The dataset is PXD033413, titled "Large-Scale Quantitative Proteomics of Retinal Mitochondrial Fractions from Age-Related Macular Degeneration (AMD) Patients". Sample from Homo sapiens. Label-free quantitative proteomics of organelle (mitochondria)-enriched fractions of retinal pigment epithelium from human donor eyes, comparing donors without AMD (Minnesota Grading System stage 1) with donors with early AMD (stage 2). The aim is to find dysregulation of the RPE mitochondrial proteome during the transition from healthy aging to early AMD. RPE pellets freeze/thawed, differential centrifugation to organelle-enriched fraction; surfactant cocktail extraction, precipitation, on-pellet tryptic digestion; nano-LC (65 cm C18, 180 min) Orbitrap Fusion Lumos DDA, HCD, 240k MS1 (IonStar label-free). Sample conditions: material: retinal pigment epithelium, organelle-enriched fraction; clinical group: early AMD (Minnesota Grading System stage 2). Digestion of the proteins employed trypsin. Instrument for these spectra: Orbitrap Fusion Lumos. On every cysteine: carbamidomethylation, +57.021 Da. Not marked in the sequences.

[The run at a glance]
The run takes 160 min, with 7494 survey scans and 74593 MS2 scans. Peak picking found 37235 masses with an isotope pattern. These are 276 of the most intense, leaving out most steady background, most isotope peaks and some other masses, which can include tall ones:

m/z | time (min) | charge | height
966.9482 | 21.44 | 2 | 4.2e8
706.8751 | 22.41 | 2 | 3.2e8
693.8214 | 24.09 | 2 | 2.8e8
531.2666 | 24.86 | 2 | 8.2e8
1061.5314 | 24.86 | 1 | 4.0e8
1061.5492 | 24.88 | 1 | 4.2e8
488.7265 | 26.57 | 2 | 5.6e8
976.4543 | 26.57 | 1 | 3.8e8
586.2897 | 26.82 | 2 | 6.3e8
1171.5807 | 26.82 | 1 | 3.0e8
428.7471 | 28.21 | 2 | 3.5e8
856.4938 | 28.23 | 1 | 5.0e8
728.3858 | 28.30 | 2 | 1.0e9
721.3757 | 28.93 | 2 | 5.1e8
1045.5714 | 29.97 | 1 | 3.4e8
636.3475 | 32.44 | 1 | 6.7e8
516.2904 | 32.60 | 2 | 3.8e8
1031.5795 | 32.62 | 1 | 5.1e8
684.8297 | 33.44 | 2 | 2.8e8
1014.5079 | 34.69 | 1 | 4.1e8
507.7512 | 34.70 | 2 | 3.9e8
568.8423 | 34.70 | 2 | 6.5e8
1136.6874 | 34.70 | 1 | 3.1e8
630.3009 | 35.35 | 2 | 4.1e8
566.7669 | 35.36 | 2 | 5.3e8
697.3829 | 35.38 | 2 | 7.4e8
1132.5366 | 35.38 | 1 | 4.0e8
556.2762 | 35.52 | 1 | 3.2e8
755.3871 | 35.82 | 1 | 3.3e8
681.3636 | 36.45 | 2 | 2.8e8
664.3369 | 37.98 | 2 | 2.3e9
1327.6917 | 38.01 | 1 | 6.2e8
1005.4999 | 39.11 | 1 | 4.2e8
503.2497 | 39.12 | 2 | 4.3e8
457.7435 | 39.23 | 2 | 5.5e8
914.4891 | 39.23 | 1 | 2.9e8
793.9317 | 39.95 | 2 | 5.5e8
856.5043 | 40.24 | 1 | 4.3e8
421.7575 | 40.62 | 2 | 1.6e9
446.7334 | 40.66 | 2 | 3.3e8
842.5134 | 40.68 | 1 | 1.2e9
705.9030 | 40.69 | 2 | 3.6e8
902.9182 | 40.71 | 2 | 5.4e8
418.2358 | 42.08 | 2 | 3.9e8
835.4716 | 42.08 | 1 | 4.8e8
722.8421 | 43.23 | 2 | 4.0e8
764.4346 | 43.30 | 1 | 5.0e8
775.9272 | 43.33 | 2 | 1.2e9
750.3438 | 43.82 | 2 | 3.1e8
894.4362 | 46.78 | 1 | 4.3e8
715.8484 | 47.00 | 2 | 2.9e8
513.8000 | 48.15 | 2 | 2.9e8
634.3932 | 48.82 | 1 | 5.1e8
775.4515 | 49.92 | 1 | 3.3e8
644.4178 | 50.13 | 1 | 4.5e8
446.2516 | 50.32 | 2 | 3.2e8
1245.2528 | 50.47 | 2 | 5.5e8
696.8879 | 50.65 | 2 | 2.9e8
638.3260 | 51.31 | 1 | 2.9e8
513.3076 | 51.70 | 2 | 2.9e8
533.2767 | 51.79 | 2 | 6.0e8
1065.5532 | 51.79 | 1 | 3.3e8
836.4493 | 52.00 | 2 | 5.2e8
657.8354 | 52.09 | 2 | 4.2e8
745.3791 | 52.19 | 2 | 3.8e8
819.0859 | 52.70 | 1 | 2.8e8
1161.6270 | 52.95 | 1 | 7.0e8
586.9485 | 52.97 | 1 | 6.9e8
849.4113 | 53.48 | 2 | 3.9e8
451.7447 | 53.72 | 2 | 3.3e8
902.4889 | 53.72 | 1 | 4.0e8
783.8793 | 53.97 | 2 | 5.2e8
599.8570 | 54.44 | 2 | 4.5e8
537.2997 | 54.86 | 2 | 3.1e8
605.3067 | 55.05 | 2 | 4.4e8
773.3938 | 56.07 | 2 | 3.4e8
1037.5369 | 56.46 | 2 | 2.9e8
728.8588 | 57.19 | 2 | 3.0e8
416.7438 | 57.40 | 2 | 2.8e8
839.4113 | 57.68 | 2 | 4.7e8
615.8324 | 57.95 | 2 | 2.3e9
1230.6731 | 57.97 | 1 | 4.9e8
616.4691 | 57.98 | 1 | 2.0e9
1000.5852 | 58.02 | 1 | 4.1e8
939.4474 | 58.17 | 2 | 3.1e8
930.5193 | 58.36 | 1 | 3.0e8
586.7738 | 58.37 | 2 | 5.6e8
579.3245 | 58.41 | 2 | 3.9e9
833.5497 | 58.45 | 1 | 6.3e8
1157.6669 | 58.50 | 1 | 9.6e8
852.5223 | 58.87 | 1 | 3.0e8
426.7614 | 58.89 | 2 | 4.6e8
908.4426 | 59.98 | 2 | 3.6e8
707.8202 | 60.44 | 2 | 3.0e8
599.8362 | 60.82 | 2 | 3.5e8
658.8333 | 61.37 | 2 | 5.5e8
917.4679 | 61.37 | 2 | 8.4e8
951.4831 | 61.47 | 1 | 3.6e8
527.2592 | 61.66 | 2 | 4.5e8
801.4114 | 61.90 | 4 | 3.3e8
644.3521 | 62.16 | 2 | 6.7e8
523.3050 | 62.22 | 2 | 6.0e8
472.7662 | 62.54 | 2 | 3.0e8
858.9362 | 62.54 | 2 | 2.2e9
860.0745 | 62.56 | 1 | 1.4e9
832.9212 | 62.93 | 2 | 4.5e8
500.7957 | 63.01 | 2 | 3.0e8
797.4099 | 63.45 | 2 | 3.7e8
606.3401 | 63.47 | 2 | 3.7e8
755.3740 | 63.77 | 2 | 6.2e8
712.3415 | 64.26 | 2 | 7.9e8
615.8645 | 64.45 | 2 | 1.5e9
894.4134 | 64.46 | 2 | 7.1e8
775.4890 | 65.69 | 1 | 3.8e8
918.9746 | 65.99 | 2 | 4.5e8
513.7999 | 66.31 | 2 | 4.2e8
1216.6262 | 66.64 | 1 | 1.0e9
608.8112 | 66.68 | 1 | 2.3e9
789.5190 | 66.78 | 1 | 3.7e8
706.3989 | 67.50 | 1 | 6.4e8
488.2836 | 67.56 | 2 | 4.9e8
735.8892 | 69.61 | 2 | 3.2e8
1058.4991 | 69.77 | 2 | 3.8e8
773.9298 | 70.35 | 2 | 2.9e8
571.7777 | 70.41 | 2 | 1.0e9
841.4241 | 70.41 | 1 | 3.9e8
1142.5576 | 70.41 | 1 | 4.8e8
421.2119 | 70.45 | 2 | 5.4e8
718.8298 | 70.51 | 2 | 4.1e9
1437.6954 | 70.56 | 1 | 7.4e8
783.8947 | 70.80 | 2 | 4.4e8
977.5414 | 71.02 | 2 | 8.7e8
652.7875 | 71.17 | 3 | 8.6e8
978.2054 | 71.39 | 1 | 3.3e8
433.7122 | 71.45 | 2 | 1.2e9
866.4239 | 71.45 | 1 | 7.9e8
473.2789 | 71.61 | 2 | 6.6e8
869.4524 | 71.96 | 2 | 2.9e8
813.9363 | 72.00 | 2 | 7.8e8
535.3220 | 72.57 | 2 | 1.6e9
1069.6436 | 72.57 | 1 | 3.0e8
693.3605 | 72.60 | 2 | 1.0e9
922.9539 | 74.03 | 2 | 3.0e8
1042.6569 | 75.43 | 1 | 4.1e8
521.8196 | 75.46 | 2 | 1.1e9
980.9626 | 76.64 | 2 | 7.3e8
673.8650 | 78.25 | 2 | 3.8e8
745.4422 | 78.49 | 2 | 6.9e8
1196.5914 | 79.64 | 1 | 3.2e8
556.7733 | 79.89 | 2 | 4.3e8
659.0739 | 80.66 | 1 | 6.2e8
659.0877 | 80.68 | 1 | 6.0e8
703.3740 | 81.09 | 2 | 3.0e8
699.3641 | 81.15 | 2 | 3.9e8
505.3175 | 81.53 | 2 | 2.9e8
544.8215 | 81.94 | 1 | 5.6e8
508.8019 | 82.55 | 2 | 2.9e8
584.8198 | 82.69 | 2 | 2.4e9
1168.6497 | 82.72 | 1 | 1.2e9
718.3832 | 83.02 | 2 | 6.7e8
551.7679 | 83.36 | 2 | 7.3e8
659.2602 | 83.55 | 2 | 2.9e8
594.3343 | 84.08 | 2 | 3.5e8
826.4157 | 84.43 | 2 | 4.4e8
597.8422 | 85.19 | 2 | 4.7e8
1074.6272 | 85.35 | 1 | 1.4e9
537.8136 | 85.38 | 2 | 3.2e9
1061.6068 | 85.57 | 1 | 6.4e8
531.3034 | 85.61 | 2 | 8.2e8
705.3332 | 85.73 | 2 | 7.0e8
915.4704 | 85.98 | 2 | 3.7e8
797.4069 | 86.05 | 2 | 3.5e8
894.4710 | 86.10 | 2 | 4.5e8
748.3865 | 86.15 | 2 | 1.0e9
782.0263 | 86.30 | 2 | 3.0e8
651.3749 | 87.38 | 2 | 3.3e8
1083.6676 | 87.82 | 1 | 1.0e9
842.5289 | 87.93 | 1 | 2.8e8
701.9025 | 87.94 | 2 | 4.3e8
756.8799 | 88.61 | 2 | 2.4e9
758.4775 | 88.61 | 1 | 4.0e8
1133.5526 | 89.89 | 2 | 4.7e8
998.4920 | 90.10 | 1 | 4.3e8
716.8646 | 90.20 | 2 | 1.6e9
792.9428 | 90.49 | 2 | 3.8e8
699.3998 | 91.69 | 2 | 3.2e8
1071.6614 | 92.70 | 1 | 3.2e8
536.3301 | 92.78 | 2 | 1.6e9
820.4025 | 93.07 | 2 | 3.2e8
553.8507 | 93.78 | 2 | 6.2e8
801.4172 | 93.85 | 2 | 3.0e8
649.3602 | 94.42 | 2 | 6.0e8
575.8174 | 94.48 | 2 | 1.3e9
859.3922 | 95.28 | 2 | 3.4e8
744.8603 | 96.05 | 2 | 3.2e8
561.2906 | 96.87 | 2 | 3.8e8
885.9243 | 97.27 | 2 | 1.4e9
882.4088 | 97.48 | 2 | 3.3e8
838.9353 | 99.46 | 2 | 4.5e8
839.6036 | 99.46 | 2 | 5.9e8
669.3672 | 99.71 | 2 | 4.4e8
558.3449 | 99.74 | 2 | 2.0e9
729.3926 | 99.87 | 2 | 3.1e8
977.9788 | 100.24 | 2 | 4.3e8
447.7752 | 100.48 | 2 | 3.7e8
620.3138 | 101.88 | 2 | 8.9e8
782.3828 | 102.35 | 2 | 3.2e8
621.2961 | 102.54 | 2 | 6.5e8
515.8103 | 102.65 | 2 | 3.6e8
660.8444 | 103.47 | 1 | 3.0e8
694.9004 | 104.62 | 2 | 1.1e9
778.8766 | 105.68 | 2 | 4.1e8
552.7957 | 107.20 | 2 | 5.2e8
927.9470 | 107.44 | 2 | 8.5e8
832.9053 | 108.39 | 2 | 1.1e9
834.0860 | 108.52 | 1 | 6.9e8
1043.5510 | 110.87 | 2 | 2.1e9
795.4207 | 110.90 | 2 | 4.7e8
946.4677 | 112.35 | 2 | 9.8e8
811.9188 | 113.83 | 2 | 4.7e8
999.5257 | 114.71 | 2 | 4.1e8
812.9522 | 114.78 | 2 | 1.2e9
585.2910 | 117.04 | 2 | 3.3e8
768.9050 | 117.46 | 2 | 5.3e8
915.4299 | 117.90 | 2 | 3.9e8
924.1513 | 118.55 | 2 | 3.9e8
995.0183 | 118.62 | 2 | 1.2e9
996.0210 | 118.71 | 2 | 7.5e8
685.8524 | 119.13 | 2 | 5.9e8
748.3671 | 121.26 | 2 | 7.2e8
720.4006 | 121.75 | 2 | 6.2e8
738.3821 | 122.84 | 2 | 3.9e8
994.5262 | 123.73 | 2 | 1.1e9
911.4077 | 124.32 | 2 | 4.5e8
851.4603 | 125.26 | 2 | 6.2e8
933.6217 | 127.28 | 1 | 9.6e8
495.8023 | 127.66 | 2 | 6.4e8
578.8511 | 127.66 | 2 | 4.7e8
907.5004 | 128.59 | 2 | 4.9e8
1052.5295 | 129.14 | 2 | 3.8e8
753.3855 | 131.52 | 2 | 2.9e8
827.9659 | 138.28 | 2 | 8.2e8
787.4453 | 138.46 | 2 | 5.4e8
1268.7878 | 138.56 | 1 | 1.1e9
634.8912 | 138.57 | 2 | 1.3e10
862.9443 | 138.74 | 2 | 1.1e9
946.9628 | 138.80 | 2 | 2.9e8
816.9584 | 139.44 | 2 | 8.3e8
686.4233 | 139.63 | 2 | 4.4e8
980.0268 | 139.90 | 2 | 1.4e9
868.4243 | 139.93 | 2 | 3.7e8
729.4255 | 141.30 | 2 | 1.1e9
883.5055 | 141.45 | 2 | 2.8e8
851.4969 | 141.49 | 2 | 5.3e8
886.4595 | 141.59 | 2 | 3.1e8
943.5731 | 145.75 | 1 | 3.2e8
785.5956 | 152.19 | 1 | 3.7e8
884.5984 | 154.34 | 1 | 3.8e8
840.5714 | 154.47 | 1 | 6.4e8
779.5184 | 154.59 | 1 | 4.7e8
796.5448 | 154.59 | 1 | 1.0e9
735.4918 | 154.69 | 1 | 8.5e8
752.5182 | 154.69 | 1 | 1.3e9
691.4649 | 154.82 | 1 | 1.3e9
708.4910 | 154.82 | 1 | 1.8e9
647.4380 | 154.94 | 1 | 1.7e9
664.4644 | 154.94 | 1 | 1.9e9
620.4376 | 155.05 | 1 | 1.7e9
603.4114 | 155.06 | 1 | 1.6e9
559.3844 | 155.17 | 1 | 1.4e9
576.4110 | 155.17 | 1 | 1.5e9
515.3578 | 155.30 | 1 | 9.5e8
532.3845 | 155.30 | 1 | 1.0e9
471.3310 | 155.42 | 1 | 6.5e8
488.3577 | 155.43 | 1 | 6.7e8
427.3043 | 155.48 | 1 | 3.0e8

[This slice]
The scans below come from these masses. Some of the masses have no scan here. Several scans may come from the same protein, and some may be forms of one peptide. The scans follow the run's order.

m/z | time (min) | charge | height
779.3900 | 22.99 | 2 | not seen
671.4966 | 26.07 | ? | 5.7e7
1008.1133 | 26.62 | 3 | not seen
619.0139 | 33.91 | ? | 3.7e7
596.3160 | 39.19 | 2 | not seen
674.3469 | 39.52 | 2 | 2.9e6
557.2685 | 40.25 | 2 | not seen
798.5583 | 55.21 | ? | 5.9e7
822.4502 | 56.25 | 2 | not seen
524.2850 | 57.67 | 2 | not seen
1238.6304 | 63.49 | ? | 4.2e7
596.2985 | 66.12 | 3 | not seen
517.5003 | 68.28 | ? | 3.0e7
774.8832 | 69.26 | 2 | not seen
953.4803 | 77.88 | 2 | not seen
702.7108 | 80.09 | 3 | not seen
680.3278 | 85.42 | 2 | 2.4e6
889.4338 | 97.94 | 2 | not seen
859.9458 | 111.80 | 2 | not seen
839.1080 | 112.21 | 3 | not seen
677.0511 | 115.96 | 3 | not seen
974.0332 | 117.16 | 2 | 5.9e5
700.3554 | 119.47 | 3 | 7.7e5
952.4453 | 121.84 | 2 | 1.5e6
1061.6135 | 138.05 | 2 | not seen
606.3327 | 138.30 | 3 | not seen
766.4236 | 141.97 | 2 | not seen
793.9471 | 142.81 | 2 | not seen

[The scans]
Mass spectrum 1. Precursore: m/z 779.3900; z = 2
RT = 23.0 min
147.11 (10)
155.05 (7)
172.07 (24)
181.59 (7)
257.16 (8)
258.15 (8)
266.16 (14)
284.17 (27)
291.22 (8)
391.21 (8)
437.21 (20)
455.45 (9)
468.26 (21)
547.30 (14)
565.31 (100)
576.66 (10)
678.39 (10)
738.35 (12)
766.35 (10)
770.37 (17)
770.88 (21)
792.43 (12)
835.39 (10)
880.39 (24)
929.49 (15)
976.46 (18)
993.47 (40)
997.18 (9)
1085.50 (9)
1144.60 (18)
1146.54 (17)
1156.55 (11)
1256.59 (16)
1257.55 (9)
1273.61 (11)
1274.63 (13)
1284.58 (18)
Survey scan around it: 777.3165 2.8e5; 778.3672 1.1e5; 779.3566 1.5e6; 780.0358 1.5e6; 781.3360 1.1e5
ID: GNIETNHNLPPSHK (prob. 99%)
Source protein: Isocitrate dehydrogenase [NAD] subunit gamma, mitochondrial (IDH3G, P51553)
Peak assignments: 147.11 is y1; 284.17 is y2; 468.26 is y4; 565.31 is y5; 678.39 is y6; 792.43 is y7; 929.49 is y8; 1144.60 is y10; 1273.61 is y11; 172.07 is b2; 766.35 is b7; 880.39 is b8; 993.47 is b9; 1274.63 is b12; 266.16 is y2-H2O; 547.30 is y5-H2O; 155.05 is b2-NH3; 976.46 is b9-NH3; 1256.59 is b12-H2O; 257.16 is a3; 738.35 is a7; 770.88 is precursor-NH3 2+

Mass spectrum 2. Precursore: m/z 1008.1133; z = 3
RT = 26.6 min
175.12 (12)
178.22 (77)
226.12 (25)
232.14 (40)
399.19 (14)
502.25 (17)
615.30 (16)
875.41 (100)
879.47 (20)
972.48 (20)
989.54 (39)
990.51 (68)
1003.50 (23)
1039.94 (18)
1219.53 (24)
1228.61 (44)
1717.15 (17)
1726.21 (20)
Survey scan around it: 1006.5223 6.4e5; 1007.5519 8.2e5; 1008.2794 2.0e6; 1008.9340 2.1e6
ID: VDQDKDKDCSLDCAGSPQKPLCASDGR (prob. 60%)
Source protein: SPARC-related modular calcium-binding protein 2 (SMOC2, Q9H3U7), if the peptide is right
Peak assignments: 175.12 is y1; 232.14 is y2; 875.41 is y8; 1003.50 is y9; 502.25 is y9 2+; 1228.61 is y11; 1039.94 is y19 2+; 226.12 is PQ internal

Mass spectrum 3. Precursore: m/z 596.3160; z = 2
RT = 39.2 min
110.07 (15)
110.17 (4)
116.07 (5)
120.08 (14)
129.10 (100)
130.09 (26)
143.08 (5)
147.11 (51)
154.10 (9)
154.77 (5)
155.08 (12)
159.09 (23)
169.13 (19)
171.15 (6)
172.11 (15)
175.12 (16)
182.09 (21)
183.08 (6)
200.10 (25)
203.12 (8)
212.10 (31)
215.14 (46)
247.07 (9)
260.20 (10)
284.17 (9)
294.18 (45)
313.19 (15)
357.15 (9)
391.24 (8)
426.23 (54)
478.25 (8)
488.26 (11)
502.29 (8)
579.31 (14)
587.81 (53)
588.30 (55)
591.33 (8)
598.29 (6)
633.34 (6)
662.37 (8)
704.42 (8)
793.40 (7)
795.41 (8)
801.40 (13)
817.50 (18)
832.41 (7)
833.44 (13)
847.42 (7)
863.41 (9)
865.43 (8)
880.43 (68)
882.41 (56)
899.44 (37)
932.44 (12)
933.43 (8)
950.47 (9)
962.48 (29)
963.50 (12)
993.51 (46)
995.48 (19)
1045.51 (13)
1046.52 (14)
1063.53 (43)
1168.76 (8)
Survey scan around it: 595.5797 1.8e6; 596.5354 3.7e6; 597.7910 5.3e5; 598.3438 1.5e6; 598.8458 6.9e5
ID: KTEAELEMLK (prob. 99%)
Source protein: Nesprin-2 (SYNE2, Q8WXH0)
Peak assignments: 147.11 is y1; 260.20 is y2; 391.24 is y3; 833.44 is y7; 962.48 is y8; 1063.53 is y9; 801.40 is b7; 932.44 is b8; 1045.51 is b9; 129.10 is y1-H2O; 130.09 is y1-NH3; 1046.52 is y9-NH3; 587.81 is precursor-NH3 2+; 588.30 is precursor-NH3 2+ M+1
Likely also present: QAISMRPDFK, 2+, precursor 596.81. Ions: 200.10 is b2; 294.18 is y2; 313.19 is b3; 793.40 is y6; 880.43 is y7; 899.44 is b8; 993.51 is y8

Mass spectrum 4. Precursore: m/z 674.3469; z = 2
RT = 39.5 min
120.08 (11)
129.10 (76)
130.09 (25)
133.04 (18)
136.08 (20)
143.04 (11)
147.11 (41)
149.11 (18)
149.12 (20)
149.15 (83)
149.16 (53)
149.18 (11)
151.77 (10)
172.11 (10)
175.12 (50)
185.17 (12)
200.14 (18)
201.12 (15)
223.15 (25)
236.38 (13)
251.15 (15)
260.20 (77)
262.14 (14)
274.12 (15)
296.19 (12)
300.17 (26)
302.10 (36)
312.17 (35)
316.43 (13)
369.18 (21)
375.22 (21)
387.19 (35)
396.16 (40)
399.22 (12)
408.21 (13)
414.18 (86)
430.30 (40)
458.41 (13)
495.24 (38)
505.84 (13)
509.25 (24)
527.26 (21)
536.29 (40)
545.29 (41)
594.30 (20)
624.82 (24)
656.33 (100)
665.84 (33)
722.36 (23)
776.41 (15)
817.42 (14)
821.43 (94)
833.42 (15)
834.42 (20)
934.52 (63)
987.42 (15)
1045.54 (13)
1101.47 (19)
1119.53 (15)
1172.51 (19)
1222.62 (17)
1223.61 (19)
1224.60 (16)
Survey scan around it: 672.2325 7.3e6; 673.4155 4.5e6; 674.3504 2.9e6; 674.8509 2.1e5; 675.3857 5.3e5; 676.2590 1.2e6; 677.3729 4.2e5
ID: EFHIVQVSSSSK (prob. 99%)
Source protein: Trafficking protein particle complex subunit 8 (TRAPPC8, Q9Y2L5)
Peak assignments: 147.11 is y1; 408.21 is y4; 495.24 is y5; 594.30 is y6; 722.36 is y7; 821.43 is y8; 934.52 is y9; 536.29 is y10 2+; 414.18 is b3; 527.26 is b4; 129.10 is y1-H2O; 130.09 is y1-NH3; 396.16 is b3-H2O; 509.25 is b4-H2O; 665.84 is precursor-NH3 2+; 120.08 is immonium F

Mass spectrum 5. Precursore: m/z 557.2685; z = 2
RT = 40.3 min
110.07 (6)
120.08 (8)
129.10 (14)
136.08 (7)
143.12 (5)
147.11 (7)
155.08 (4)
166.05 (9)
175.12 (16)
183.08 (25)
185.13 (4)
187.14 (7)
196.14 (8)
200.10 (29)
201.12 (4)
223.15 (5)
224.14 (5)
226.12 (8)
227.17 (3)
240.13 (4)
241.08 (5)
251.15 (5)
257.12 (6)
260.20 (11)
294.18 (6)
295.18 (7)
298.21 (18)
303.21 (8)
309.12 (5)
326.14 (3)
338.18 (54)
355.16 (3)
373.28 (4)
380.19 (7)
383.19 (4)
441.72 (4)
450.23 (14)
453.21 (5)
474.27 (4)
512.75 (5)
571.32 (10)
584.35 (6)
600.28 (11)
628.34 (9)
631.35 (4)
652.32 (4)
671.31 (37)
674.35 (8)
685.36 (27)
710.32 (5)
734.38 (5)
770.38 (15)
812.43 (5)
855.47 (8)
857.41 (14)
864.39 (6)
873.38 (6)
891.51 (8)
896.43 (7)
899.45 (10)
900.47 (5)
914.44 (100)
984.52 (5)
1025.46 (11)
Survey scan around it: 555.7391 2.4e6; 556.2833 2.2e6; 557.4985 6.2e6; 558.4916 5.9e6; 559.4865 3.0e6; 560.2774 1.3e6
ID: AQGSVAFDYR (prob. 99%)
Source protein: Spectrin beta chain, non-erythrocytic 2 (SPTBN2, O15020)
Peak assignments: 175.12 is y1; 338.18 is y2; 453.21 is y3; 600.28 is y4; 671.31 is y5; 770.38 is y6; 857.41 is y7; 914.44 is y8; 200.10 is b2; 257.12 is b3; 896.43 is y8-H2O; 1025.46 is y9-NH3; 512.75 is y9-H2O 2+; 183.08 is b2-NH3; 326.14 is b4-H2O; 120.08 is immonium F; 136.08 is immonium Y

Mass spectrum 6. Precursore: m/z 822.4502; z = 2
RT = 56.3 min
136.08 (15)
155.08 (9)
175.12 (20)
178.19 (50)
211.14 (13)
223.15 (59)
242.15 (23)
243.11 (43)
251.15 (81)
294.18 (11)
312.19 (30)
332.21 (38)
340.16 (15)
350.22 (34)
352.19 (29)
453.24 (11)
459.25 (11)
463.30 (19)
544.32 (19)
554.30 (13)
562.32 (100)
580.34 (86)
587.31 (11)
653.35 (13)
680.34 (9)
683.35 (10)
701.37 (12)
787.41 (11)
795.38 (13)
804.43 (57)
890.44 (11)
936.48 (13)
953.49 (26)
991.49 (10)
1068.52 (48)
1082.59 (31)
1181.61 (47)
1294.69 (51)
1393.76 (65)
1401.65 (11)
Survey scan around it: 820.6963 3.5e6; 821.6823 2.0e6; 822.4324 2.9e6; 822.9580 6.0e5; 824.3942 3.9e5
ID: HLVLLDTAQAAAAGHR (prob. 90%)
Source protein: Lysosomal alpha-mannosidase (MAN2B1, O00754)
Peak assignments: 175.12 is y1; 653.35 is y7; 953.49 is y10; 1068.52 is y11; 1181.61 is y12; 1294.69 is y13; 1393.76 is y14; 251.15 is b2; 350.22 is b3; 463.30 is b4; 332.21 is b3-H2O; 223.15 is a2

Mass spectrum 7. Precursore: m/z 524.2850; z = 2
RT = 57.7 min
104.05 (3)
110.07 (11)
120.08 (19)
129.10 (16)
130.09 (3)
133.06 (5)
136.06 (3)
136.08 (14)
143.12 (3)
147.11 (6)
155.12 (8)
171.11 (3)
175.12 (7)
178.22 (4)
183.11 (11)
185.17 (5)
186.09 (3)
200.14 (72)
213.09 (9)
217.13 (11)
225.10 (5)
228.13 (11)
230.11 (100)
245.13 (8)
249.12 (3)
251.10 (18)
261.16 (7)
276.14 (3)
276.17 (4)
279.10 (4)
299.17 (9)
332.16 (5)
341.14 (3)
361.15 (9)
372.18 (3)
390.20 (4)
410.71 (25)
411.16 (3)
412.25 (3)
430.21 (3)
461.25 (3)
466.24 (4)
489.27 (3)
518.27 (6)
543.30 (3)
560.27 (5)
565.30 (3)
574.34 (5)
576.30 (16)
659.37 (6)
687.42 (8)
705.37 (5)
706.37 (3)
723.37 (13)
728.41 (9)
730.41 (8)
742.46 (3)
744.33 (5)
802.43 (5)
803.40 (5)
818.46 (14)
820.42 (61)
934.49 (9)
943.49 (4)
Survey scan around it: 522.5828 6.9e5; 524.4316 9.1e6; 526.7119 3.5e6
ID: TQMWQLLK (prob. 85%)
Source protein: GON-4-like protein (GON4L, Q3T8J9)
Peak assignments: 147.11 is y1; 687.42 is y5; 818.46 is y6; 230.11 is b2; 361.15 is b3; 129.10 is y1-H2O; 130.09 is y1-NH3; 213.09 is b2-NH3; 104.05 is immonium M

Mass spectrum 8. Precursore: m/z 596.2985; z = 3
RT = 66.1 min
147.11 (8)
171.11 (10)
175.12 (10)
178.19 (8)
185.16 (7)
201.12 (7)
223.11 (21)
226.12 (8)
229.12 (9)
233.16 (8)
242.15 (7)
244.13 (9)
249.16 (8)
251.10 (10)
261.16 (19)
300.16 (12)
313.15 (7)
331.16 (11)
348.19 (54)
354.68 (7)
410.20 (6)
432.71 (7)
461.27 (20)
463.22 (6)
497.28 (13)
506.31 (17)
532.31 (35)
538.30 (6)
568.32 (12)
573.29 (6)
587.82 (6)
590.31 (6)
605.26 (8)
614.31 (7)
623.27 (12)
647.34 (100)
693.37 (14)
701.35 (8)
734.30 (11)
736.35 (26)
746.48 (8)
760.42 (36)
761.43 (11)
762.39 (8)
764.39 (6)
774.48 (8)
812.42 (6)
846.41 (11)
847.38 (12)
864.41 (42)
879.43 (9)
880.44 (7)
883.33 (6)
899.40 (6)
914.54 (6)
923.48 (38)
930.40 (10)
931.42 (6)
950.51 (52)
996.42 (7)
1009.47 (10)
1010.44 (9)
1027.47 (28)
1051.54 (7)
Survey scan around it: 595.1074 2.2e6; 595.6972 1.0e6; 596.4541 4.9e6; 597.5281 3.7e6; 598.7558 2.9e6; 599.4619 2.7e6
ID: YSDKELQYIDAISNK (prob. 99%)
Source protein: BAR/IMD domain-containing adapter protein 2 (BAIAP2, Q9UQB8)
Peak assignments: 147.11 is y1; 261.16 is y2; 348.19 is y3; 461.27 is y4; 532.31 is y5; 647.34 is y6; 760.42 is y7; 923.48 is y8; 1051.54 is y9; 812.42 is y14 2+; 251.10 is b2; 623.27 is b5; 736.35 is b6; 864.41 is b7; 432.71 is b7 2+; 1027.47 is b8; 244.13 is y2-NH3; 331.16 is y3-NH3; 605.26 is b5-H2O; 846.41 is b7-H2O; 847.38 is b7-NH3; 1009.47 is b8-H2O; 1010.44 is b8-NH3; 223.11 is a2; 201.12 is IS internal; 229.12 is ID internal; 242.15 is LQ internal; 300.16 is IDA internal; 463.22 is YIDA internal

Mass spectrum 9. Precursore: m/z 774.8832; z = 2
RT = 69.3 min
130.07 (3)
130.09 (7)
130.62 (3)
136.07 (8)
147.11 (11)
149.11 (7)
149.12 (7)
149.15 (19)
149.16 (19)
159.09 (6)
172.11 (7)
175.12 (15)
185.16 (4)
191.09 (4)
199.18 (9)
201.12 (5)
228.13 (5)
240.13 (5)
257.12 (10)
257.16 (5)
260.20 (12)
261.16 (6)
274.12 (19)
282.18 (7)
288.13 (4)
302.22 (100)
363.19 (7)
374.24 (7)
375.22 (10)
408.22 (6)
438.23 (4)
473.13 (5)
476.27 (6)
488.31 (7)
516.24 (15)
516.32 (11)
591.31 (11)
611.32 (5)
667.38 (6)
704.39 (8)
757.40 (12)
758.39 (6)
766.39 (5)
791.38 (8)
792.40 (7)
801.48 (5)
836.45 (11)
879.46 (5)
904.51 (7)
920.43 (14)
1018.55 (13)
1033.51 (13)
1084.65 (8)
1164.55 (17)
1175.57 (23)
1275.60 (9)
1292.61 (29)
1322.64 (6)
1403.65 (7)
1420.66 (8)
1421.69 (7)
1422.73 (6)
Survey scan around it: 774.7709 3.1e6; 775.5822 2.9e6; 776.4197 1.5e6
ID: KQQMLEWEMAVR (prob. 99%)
Source protein: Spectrin beta chain, non-erythrocytic 2 (SPTBN2, O15020)
Peak assignments: 175.12 is y1; 476.27 is y4; 791.38 is y6; 920.43 is y7; 1033.51 is y8; 1164.55 is y9; 1292.61 is y10; 1420.66 is y11; 257.16 is b2; 758.39 is b6; 1275.60 is b10; 1403.65 is y11-NH3; 240.13 is b2-NH3; 159.09 is immonium W

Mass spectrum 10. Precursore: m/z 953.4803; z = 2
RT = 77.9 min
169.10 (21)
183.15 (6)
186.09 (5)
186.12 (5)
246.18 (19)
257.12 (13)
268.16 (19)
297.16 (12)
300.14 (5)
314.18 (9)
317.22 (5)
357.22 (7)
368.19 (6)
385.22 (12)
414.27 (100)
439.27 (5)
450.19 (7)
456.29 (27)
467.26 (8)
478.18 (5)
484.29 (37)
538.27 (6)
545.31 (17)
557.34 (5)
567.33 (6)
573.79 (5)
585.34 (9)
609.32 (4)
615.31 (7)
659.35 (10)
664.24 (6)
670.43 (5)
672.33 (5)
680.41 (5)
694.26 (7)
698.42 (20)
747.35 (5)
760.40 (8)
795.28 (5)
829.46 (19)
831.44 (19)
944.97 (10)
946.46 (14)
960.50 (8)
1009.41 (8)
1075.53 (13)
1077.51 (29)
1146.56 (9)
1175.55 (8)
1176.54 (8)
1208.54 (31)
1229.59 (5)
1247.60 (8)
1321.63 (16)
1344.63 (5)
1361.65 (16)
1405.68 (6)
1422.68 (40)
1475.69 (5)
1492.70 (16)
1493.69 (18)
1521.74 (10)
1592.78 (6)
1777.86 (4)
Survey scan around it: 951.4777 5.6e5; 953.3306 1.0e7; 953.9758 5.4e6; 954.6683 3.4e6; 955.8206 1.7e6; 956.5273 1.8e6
ID: KGQAVTLMMDATNMPAVK (prob. 99%)
Source protein: Squalene synthase (FDFT1, P37268)
Peak assignments: 246.18 is y2; 317.22 is y3; 414.27 is y4; 545.31 is y5; 659.35 is y6; 760.40 is y7; 831.44 is y8; 946.46 is y9; 1077.51 is y10; 1208.54 is y11; 1321.63 is y12; 1422.68 is y13; 1521.74 is y14; 1592.78 is y15; 1777.86 is y17; 186.12 is b2; 314.18 is b3; 385.22 is b4; 484.29 is b5; 585.34 is b6; 698.42 is b7; 829.46 is b8; 960.50 is b9; 1075.53 is b10; 538.27 is b10 2+; 1146.56 is b11; 573.79 is b11 2+; 1247.60 is b12; 1361.65 is b13; 1492.70 is b14; 169.10 is b2-NH3; 297.16 is b3-NH3; 368.19 is b4-NH3; 467.26 is b5-NH3; 567.33 is b6-H2O; 680.41 is b7-H2O; 1229.59 is b12-H2O; 1344.63 is b13-NH3; 672.33 is b13-H2O 2+; 357.22 is a4; 456.29 is a5; 557.34 is a6; 670.43 is a7; 944.97 is precursor-NH3 2+; 186.09 is GQ internal; 257.12 is GQA internal; 268.16 is PAV internal; 300.14 is MPA internal; 1493.69 is b14 M+1

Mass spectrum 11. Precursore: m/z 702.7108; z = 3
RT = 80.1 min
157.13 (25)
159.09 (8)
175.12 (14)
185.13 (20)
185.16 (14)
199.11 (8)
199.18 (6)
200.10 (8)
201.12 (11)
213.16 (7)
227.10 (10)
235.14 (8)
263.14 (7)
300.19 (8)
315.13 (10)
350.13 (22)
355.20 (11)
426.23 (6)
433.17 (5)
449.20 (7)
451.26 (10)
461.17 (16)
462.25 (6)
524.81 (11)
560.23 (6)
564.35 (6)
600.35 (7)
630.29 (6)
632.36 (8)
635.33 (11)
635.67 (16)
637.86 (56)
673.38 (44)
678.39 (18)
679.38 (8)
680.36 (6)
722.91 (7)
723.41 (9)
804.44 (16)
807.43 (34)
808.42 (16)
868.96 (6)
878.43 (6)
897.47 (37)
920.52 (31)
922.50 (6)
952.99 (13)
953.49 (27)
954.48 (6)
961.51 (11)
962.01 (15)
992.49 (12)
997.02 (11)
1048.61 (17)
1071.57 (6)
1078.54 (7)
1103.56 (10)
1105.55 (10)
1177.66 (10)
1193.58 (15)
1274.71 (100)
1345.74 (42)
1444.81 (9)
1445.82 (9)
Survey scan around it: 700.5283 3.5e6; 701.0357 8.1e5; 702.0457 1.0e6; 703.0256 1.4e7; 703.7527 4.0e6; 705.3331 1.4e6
ID: LAQGEYVAPEKIENIYIR (prob. 99%)
Source protein: Long-chain-fatty-acid--CoA ligase 6 (ACSL6, Q9UKU0)
Peak assignments: 175.12 is y1; 451.26 is y3; 564.35 is y4; 678.39 is y5; 807.43 is y6; 920.52 is y7; 1048.61 is y8; 524.81 is y8 2+; 1177.66 is y9; 1274.71 is y10; 637.86 is y10 2+; 1345.74 is y11; 673.38 is y11 2+; 1444.81 is y12; 722.91 is y12 2+; 804.44 is y13 2+; 868.96 is y14 2+; 897.47 is y15 2+; 961.51 is y16 2+; 997.02 is y17 2+; 185.13 is b2; 952.99 is y16-NH3 2+; 157.13 is a2; 199.11 is PE-CO internal; 200.10 is AQ internal; 227.10 is PE internal; 235.14 is YV-CO internal; 263.14 is YV internal; 315.13 is QGE internal; 350.13 is GEY internal; 355.20 is PEK internal; 426.23 is APEK internal; 449.20 is GEYV internal; 723.41 is y12 2+ M+1; 953.49 is y16-NH3 2+ M+1; 962.01 is y16 2+ M+1; 1445.82 is y12 M+1

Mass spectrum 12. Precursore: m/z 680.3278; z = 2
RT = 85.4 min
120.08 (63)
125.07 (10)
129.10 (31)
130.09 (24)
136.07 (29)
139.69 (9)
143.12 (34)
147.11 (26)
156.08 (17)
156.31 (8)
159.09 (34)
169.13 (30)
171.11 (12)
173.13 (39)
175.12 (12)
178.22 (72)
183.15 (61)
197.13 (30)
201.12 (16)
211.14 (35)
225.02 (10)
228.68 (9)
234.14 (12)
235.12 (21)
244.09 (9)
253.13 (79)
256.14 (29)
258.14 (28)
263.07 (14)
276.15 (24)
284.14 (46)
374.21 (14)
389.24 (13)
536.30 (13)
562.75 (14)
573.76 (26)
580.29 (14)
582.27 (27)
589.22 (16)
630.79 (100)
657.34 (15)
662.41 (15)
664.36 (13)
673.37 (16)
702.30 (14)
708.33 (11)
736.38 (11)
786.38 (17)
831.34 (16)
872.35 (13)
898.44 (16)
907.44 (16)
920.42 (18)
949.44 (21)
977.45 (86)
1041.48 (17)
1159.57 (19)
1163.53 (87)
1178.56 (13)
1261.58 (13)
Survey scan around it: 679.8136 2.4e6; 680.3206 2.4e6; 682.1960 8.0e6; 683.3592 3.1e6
ID: VPWGSCHFLEK (prob. 99%)
Source protein: Signal peptide peptidase-like 2A (SPPL2A, Q8TCT8)
Peak assignments: 147.11 is y1; 276.15 is y2; 389.24 is y3; 536.30 is y4; 673.37 is y5; 920.42 is y7; 977.45 is y8; 1163.53 is y9; 582.27 is y9 2+; 630.79 is y10 2+; 197.13 is b2; 129.10 is y1-H2O; 130.09 is y1-NH3; 258.14 is y2-H2O; 573.76 is y9-NH3 2+; 169.13 is a2; 256.14 is PW-CO internal; 284.14 is PW internal; 120.08 is immonium F; 159.09 is immonium W

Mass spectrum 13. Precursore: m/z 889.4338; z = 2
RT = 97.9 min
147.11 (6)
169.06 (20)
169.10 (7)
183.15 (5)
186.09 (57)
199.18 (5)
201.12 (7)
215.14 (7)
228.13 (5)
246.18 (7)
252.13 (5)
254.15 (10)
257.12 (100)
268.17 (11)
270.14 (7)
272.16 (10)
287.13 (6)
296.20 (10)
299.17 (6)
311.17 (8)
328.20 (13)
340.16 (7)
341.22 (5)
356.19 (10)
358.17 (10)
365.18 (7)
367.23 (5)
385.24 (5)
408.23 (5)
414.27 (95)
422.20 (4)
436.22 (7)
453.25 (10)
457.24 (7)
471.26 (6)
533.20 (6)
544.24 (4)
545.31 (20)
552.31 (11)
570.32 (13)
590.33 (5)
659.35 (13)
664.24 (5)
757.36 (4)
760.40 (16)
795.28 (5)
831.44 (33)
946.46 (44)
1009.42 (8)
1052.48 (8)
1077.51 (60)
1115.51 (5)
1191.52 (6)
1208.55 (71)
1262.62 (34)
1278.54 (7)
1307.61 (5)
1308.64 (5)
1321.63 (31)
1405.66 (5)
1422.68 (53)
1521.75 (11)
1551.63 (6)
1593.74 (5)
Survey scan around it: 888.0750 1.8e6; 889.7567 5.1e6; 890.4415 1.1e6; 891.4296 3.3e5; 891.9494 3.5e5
Against scan 10, this peptide measures about 128.09 Da lighter. Recurring here: that scan's y7, y8, y9, y10, y11, y12, y13 and y14. Shifted by that mass: that scan's b3 to 186.09 (b2 here), b4 to 257.12 (b3 here), b5 to 356.19 (b4 here), b6 to 457.24 (b5 here).
ID: GQAVTLMMDATNMPAVK (prob. 99%)
Source protein: Squalene synthase (FDFT1, P37268)
Peak assignments: 147.11 is y1; 246.18 is y2; 414.27 is y4; 545.31 is y5; 659.35 is y6; 760.40 is y7; 831.44 is y8; 946.46 is y9; 1077.51 is y10; 1208.55 is y11; 1321.63 is y12; 1422.68 is y13; 1521.75 is y14; 186.09 is b2; 257.12 is b3; 356.19 is b4; 457.24 is b5; 1191.52 is y11-NH3; 1405.66 is y13-NH3; 169.06 is b2-NH3; 552.31 is b6-H2O; 328.20 is a4; 169.10 is PA internal; 201.12 is VT internal; 215.14 is TL internal; 254.15 is AVT-H2O internal; 268.17 is PAV internal; 272.16 is AVT internal; 287.13 is ATN internal; 299.17 is QAV internal; 385.24 is AVTL internal

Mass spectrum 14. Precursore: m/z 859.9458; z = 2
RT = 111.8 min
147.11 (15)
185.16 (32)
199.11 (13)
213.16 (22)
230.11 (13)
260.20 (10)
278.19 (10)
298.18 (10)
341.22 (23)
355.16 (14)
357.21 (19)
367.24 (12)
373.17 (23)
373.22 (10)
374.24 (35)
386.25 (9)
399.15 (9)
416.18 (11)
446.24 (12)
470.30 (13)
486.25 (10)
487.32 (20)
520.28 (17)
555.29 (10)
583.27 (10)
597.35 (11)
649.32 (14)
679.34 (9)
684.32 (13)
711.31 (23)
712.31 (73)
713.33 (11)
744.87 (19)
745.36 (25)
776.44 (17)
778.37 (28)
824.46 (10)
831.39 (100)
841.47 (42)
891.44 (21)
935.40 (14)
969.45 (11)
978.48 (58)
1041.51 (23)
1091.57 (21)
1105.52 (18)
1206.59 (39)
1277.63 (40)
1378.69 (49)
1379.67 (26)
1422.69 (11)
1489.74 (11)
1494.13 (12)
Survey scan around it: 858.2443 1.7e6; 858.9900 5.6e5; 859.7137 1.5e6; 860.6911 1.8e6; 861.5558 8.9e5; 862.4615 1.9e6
ID: VLQTADISIEEMIEK (prob. 99%)
Source protein: Nesprin-2 (SYNE2, Q8WXH0)
Peak assignments: 147.11 is y1; 520.28 is y4; 649.32 is y5; 778.37 is y6; 891.44 is y7; 978.48 is y8; 1091.57 is y9; 1206.59 is y10; 1277.63 is y11; 1378.69 is y12; 213.16 is b2; 341.22 is b3; 744.87 is y13-H2O 2+; 745.36 is y13-NH3 2+; 185.16 is a2; 416.18 is QTAD internal

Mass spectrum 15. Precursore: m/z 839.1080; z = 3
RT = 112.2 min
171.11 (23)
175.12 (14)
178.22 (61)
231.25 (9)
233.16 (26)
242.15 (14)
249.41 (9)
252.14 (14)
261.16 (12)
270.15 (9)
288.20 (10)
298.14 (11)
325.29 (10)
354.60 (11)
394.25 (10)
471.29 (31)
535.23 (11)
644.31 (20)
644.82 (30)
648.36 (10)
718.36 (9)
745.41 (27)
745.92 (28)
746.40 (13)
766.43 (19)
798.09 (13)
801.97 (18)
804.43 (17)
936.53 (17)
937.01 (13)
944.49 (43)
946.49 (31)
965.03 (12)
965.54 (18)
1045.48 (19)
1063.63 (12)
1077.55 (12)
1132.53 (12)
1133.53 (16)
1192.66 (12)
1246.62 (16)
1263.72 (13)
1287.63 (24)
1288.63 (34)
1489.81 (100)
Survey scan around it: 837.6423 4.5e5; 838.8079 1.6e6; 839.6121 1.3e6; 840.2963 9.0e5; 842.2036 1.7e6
ID: AVASEEGPATLPEAEALLAQHAALR (prob. 90%)
Source protein: Spectrin beta chain, non-erythrocytic 2 (SPTBN2, O15020)
Peak assignments: 175.12 is y1; 766.43 is y7; 1063.63 is y10; 1263.72 is y12; 1489.81 is y14; 745.41 is y14 2+; 936.53 is y18 2+; 965.03 is y19 2+; 171.11 is b2; 242.15 is b3; 252.14 is PAT-H2O internal; 270.15 is PAT internal; 298.14 is PEA internal; 965.54 is y19 2+ M+1

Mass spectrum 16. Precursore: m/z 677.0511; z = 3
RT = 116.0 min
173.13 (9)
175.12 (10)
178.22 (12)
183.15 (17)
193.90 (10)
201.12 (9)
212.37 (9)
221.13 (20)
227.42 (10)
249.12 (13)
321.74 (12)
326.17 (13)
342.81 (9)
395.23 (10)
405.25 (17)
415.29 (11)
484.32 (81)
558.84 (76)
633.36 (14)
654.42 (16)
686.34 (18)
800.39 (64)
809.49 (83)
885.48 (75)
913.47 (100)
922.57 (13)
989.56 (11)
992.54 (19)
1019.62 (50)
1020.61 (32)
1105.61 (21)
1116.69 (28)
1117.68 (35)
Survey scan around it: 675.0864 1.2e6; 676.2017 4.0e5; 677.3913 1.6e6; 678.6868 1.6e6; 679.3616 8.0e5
ID: ARETVENLPPLPLDPVLR (prob. 90%)
Source protein: Solute carrier family 38 member 10 (SLC38A10, Q9HBR0)
Peak assignments: 175.12 is y1; 484.32 is y4; 809.49 is y7; 405.25 is y7 2+; 922.57 is y8; 1019.62 is y9; 1116.69 is y10; 558.84 is y10 2+; 800.39 is b7; 913.47 is b8; 885.48 is a8; 173.13 is TV-CO internal; 201.12 is TV internal; 326.17 is PLD internal; 633.36 is PPLPLD internal

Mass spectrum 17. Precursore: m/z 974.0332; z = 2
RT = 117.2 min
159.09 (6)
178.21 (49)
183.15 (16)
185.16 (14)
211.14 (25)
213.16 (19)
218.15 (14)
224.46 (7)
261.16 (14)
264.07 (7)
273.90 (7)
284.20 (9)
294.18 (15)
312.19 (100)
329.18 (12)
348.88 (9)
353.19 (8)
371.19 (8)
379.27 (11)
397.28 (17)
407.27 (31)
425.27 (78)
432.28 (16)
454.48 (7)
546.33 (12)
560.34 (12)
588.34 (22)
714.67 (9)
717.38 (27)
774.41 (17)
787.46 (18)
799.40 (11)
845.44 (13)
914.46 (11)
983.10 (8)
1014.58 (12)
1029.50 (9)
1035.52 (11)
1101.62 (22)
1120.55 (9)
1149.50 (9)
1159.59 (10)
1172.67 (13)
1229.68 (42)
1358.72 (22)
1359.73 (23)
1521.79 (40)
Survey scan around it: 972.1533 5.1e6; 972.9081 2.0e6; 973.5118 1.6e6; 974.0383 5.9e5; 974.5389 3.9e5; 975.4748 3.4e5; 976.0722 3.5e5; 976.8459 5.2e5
ID: no confident match

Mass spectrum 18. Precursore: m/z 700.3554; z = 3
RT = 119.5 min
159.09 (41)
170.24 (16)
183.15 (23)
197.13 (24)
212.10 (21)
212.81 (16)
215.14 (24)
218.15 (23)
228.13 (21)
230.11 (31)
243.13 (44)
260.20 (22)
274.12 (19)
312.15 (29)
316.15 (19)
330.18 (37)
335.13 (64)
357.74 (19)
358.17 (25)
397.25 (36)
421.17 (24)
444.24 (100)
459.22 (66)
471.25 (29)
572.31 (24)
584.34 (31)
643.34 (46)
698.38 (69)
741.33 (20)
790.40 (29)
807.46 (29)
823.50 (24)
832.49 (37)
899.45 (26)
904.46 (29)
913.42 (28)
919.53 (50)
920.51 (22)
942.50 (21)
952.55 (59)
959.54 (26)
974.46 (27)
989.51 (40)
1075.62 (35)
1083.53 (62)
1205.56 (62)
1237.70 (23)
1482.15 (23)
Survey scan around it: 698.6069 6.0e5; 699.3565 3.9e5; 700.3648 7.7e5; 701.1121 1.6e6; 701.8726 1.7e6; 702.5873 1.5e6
ID: TQQLLNPVDWNFAQPEAK (prob. 99%)
Source protein: Protein CLN8 (CLN8, Q9UBY8)
Peak assignments: 218.15 is y2; 444.24 is y4; 572.31 is y5; 643.34 is y6; 790.40 is y7; 904.46 is y8; 1205.56 is y10; 230.11 is b2; 358.17 is b3; 471.25 is b4; 584.34 is b5; 698.38 is b6; 212.10 is b2-H2O; 330.18 is a3; 312.15 is PVD internal; 159.09 is immonium W

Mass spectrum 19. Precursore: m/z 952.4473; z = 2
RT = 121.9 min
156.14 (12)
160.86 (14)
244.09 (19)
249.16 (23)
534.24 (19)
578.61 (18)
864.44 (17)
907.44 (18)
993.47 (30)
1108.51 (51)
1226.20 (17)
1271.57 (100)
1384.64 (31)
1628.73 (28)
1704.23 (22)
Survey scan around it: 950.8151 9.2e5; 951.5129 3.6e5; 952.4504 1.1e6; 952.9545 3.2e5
ID: IYDQLYDEVNMMTIR (prob. 90%)
Source protein: Nesprin-2 (SYNE2, Q8WXH0)
Peak assignments: 864.44 is y7; 993.47 is y8; 1108.51 is y9; 1271.57 is y10; 1384.64 is y11; 249.16 is a2

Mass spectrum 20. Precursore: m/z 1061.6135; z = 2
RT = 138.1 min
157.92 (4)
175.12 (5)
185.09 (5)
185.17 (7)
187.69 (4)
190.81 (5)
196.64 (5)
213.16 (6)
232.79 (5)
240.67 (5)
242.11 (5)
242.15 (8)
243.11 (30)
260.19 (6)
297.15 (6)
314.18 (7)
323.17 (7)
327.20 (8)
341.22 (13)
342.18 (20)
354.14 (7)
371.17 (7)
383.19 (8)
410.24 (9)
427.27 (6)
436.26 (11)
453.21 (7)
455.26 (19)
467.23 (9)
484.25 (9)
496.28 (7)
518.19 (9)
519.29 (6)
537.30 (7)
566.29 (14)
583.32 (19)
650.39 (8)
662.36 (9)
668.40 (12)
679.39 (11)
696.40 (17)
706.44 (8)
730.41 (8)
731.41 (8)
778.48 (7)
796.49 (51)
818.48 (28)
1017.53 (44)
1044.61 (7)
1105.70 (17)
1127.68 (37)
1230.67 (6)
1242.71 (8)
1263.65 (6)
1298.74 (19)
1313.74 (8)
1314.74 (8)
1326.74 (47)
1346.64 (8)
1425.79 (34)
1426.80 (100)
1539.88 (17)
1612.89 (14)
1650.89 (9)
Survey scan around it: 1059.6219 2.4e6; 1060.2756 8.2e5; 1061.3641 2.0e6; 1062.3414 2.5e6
ID: LVNQQLLADPLVPPQLTIK, carrying a sodium ion in place of a proton (+21.982 Da) at an undetermined site (prob. 90%)
Source protein: NADH-ubiquinone oxidoreductase 75 kDa subunit, mitochondrial (NDUFS1, P28331)
Peak assignments: 260.19 is y2; 796.49 is y7; 1105.70 is y10; 1242.71 is y11; 1313.74 is y12; 213.16 is b2; 327.20 is b3; 455.26 is b4; 583.32 is b5; 696.40 is b6; 1017.53 is b9; 1326.74 is b12; 778.48 is y7-H2O; 566.29 is b5-NH3; 185.17 is a2; 427.27 is a4; 1298.74 is a12; 242.15 is QL internal; 243.11 is NQ internal; 323.17 is PPQ internal; 342.18 is VNQ internal; 436.26 is PPQL internal; 484.25 is NQQL internal; 537.30 is PPQLT internal; 650.39 is PPQLTI internal; 1314.74 is y12 M+1

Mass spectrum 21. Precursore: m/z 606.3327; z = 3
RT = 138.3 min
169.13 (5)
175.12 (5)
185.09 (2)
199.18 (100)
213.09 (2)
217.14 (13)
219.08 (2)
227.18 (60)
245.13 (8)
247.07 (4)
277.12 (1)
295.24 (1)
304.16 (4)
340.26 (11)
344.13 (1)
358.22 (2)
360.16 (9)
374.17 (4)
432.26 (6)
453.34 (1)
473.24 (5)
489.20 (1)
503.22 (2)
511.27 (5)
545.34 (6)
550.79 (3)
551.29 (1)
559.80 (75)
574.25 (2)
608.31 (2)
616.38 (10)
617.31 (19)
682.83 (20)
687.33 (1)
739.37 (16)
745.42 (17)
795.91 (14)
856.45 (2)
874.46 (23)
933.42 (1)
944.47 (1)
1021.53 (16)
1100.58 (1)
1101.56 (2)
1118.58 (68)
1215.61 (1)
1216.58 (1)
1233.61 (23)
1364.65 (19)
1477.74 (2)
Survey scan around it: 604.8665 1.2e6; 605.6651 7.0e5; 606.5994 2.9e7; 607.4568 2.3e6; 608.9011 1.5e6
ID: LIILMDPFEEALKER (prob. 99%)
Source protein: Long-chain-fatty-acid--CoA ligase 6 (ACSL6, Q9UKU0)
Peak assignments: 175.12 is y1; 304.16 is y2; 432.26 is y3; 545.34 is y4; 616.38 is y5; 745.42 is y6; 874.46 is y7; 1021.53 is y8; 511.27 is y8 2+; 1118.58 is y9; 559.80 is y9 2+; 1233.61 is y10; 617.31 is y10 2+; 1364.65 is y11; 682.83 is y11 2+; 1477.74 is y12; 739.37 is y12 2+; 795.91 is y13 2+; 227.18 is b2; 340.26 is b3; 453.34 is b4; 856.45 is y7-H2O; 1100.58 is y9-H2O; 1101.56 is y9-NH3; 550.79 is y9-H2O 2+; 551.29 is y9-NH3 2+; 1215.61 is y10-H2O; 1216.58 is y10-NH3; 608.31 is y10-H2O 2+; 199.18 is a2; 185.09 is DP-CO internal; 213.09 is DP internal; 217.14 is LM-CO internal; 219.08 is MD-CO internal; 245.13 is LM internal; 247.07 is MD internal; 277.12 is FE internal; 344.13 is MDP internal; 358.22 is ILM internal; 360.16 is LMD internal; 374.17 is PFE internal; 473.24 is ILMD internal; 489.20 is DPFE internal; 503.22 is PFEE internal; 574.25 is PFEEA internal

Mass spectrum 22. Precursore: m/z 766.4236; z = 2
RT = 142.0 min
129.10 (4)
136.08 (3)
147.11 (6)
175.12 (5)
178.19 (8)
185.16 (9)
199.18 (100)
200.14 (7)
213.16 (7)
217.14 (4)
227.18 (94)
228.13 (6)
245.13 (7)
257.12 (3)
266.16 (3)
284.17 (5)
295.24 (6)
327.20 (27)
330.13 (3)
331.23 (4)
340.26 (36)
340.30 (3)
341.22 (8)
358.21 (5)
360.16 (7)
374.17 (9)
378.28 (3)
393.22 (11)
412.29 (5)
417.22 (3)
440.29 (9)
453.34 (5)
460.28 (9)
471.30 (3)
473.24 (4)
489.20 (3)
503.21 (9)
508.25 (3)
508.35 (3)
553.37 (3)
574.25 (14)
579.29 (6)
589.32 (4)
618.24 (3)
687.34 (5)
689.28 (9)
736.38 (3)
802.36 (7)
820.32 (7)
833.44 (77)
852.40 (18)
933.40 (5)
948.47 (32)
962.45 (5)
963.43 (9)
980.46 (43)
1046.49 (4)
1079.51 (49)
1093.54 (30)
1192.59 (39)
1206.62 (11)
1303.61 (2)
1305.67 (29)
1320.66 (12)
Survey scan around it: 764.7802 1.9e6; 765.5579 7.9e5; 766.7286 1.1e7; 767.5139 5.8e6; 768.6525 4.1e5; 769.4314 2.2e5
Compared with scan 21, the neutral mass is about 285.14 Da lighter. Shared peaks include that scan's b2, b3 and b4. Shifted by that mass: that scan's y3 to 147.11 (y1 here), y5 to 331.23 (y3 here), y6 to 460.28 (y4 here), y7 to 589.32 (y5 here), y8 to 736.38 (y6 here).
ID: LIILMDPFEEALK (prob. 99%)
Source protein: Long-chain-fatty-acid--CoA ligase 6 (ACSL6, Q9UKU0)
Peak assignments: 147.11 is y1; 331.23 is y3; 460.28 is y4; 589.32 is y5; 736.38 is y6; 833.44 is y7; 417.22 is y7 2+; 948.47 is y8; 1079.51 is y9; 1192.59 is y10; 1305.67 is y11; 227.18 is b2; 340.26 is b3; 453.34 is b4; 129.10 is y1-H2O; 199.18 is a2; 217.14 is LM-CO internal; 245.13 is LM internal; 330.13 is EEA internal; 358.21 is ILM internal; 360.16 is LMD internal; 374.17 is PFE internal; 471.30 is IILM internal; 473.24 is ILMD internal; 489.20 is DPFE internal; 503.21 is PFEE internal; 574.25 is PFEEA internal; 687.34 is PFEEAL internal
Likely also present: VLNLIQSWADAFR, 2+, precursor 766.91. Ions: 175.12 is y1; 213.16 is b2; 327.20 is b3; 393.22 is y3; 440.29 is b4; 508.25 is y4; 553.37 is b5; 579.29 is y5; 852.40 is y7; 980.46 is y8; 1093.54 is y9; 1206.62 is y10; 1320.66 is y11

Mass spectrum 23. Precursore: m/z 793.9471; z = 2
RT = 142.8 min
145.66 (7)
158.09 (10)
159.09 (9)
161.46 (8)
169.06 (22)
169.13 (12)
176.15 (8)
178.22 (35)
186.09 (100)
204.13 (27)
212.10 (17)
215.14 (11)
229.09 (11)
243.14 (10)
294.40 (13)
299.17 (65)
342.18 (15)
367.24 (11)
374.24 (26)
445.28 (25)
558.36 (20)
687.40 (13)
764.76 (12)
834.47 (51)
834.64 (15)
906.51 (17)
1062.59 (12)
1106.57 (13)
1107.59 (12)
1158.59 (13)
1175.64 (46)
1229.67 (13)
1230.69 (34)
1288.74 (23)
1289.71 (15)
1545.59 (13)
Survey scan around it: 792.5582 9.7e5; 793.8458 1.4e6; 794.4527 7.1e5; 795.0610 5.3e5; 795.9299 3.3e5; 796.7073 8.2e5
ID: ANLINNIFELAGLGK (prob. 99%)
Source protein: Leucyl-cystinyl aminopeptidase (LNPEP, Q9UIQ6)
Peak assignments: 204.13 is y2; 374.24 is y4; 445.28 is y5; 558.36 is y6; 687.40 is y7; 834.47 is y8; 1175.64 is y11; 186.09 is b2; 299.17 is b3; 169.06 is b2-NH3; 158.09 is a2; 215.14 is EL-CO internal; 229.09 is NN internal; 243.14 is EL internal; 342.18 is INN internal

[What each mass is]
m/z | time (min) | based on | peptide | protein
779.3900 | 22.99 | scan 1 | GNIETNHNLPPSHK | IDH3G
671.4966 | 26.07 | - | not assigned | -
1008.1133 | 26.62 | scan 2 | VDQDKDKDCSLDCAGSPQKPLCASDGR (uncertain) | SMOC2, if the peptide is right
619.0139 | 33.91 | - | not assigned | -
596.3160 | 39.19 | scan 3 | KTEAELEMLK | SYNE2
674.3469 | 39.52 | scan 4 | EFHIVQVSSSSK | TRAPPC8
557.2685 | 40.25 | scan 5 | AQGSVAFDYR | SPTBN2
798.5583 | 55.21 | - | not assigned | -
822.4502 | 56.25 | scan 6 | HLVLLDTAQAAAAGHR | MAN2B1
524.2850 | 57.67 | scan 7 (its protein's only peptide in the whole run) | TQMWQLLK | GON4L (rests on one peptide)
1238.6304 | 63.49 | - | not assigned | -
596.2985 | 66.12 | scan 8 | YSDKELQYIDAISNK | BAIAP2
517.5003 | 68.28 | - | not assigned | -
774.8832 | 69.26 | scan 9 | KQQMLEWEMAVR | SPTBN2
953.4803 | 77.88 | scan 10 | KGQAVTLMMDATNMPAVK | FDFT1
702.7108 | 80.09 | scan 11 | LAQGEYVAPEKIENIYIR | ACSL6
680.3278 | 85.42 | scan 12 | VPWGSCHFLEK | SPPL2A
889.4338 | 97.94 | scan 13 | GQAVTLMMDATNMPAVK | FDFT1
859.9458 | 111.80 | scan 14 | VLQTADISIEEMIEK | SYNE2
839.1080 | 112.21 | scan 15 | AVASEEGPATLPEAEALLAQHAALR | SPTBN2
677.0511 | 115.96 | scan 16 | ARETVENLPPLPLDPVLR | SLC38A10
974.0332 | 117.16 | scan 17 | not assigned | -
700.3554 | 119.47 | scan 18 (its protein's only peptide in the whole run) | TQQLLNPVDWNFAQPEAK | CLN8 (rests on one peptide)
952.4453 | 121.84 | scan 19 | IYDQLYDEVNMMTIR | SYNE2
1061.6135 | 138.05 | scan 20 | LVNQQLLADPLVPPQLTIK plus a sodium ion in place of a proton (+21.982 Da), site not determined | NDUFS1
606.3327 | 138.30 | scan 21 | LIILMDPFEEALKER | ACSL6
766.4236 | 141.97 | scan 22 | LIILMDPFEEALK | ACSL6
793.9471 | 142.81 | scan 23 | ANLINNIFELAGLGK | LNPEP

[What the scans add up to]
- Scans 3, 14 and 19: 3 peptides of Nesprin-2 (SYNE2, Q8WXH0). These scans cover residues 5281-5295, 5940-5954 and 6569-6578 of its 6885 residues.
- Scans 5, 9 and 15: 3 peptides of Spectrin beta chain, non-erythrocytic 2 (SPTBN2, O15020). These scans cover residues 1087-1111, 1424-1435 and 2281-2290 of its 2390 residues.
- Scans 10 and 13: 2 peptides of Squalene synthase (FDFT1, P37268). These scans cover residues 318-335 of its 417 residues.
- Scans 11, 21 and 22: 3 peptides of Long-chain-fatty-acid--CoA ligase 6 (ACSL6, Q9UKU0). These scans cover residues 223-237 and 562-579 of its 697 residues.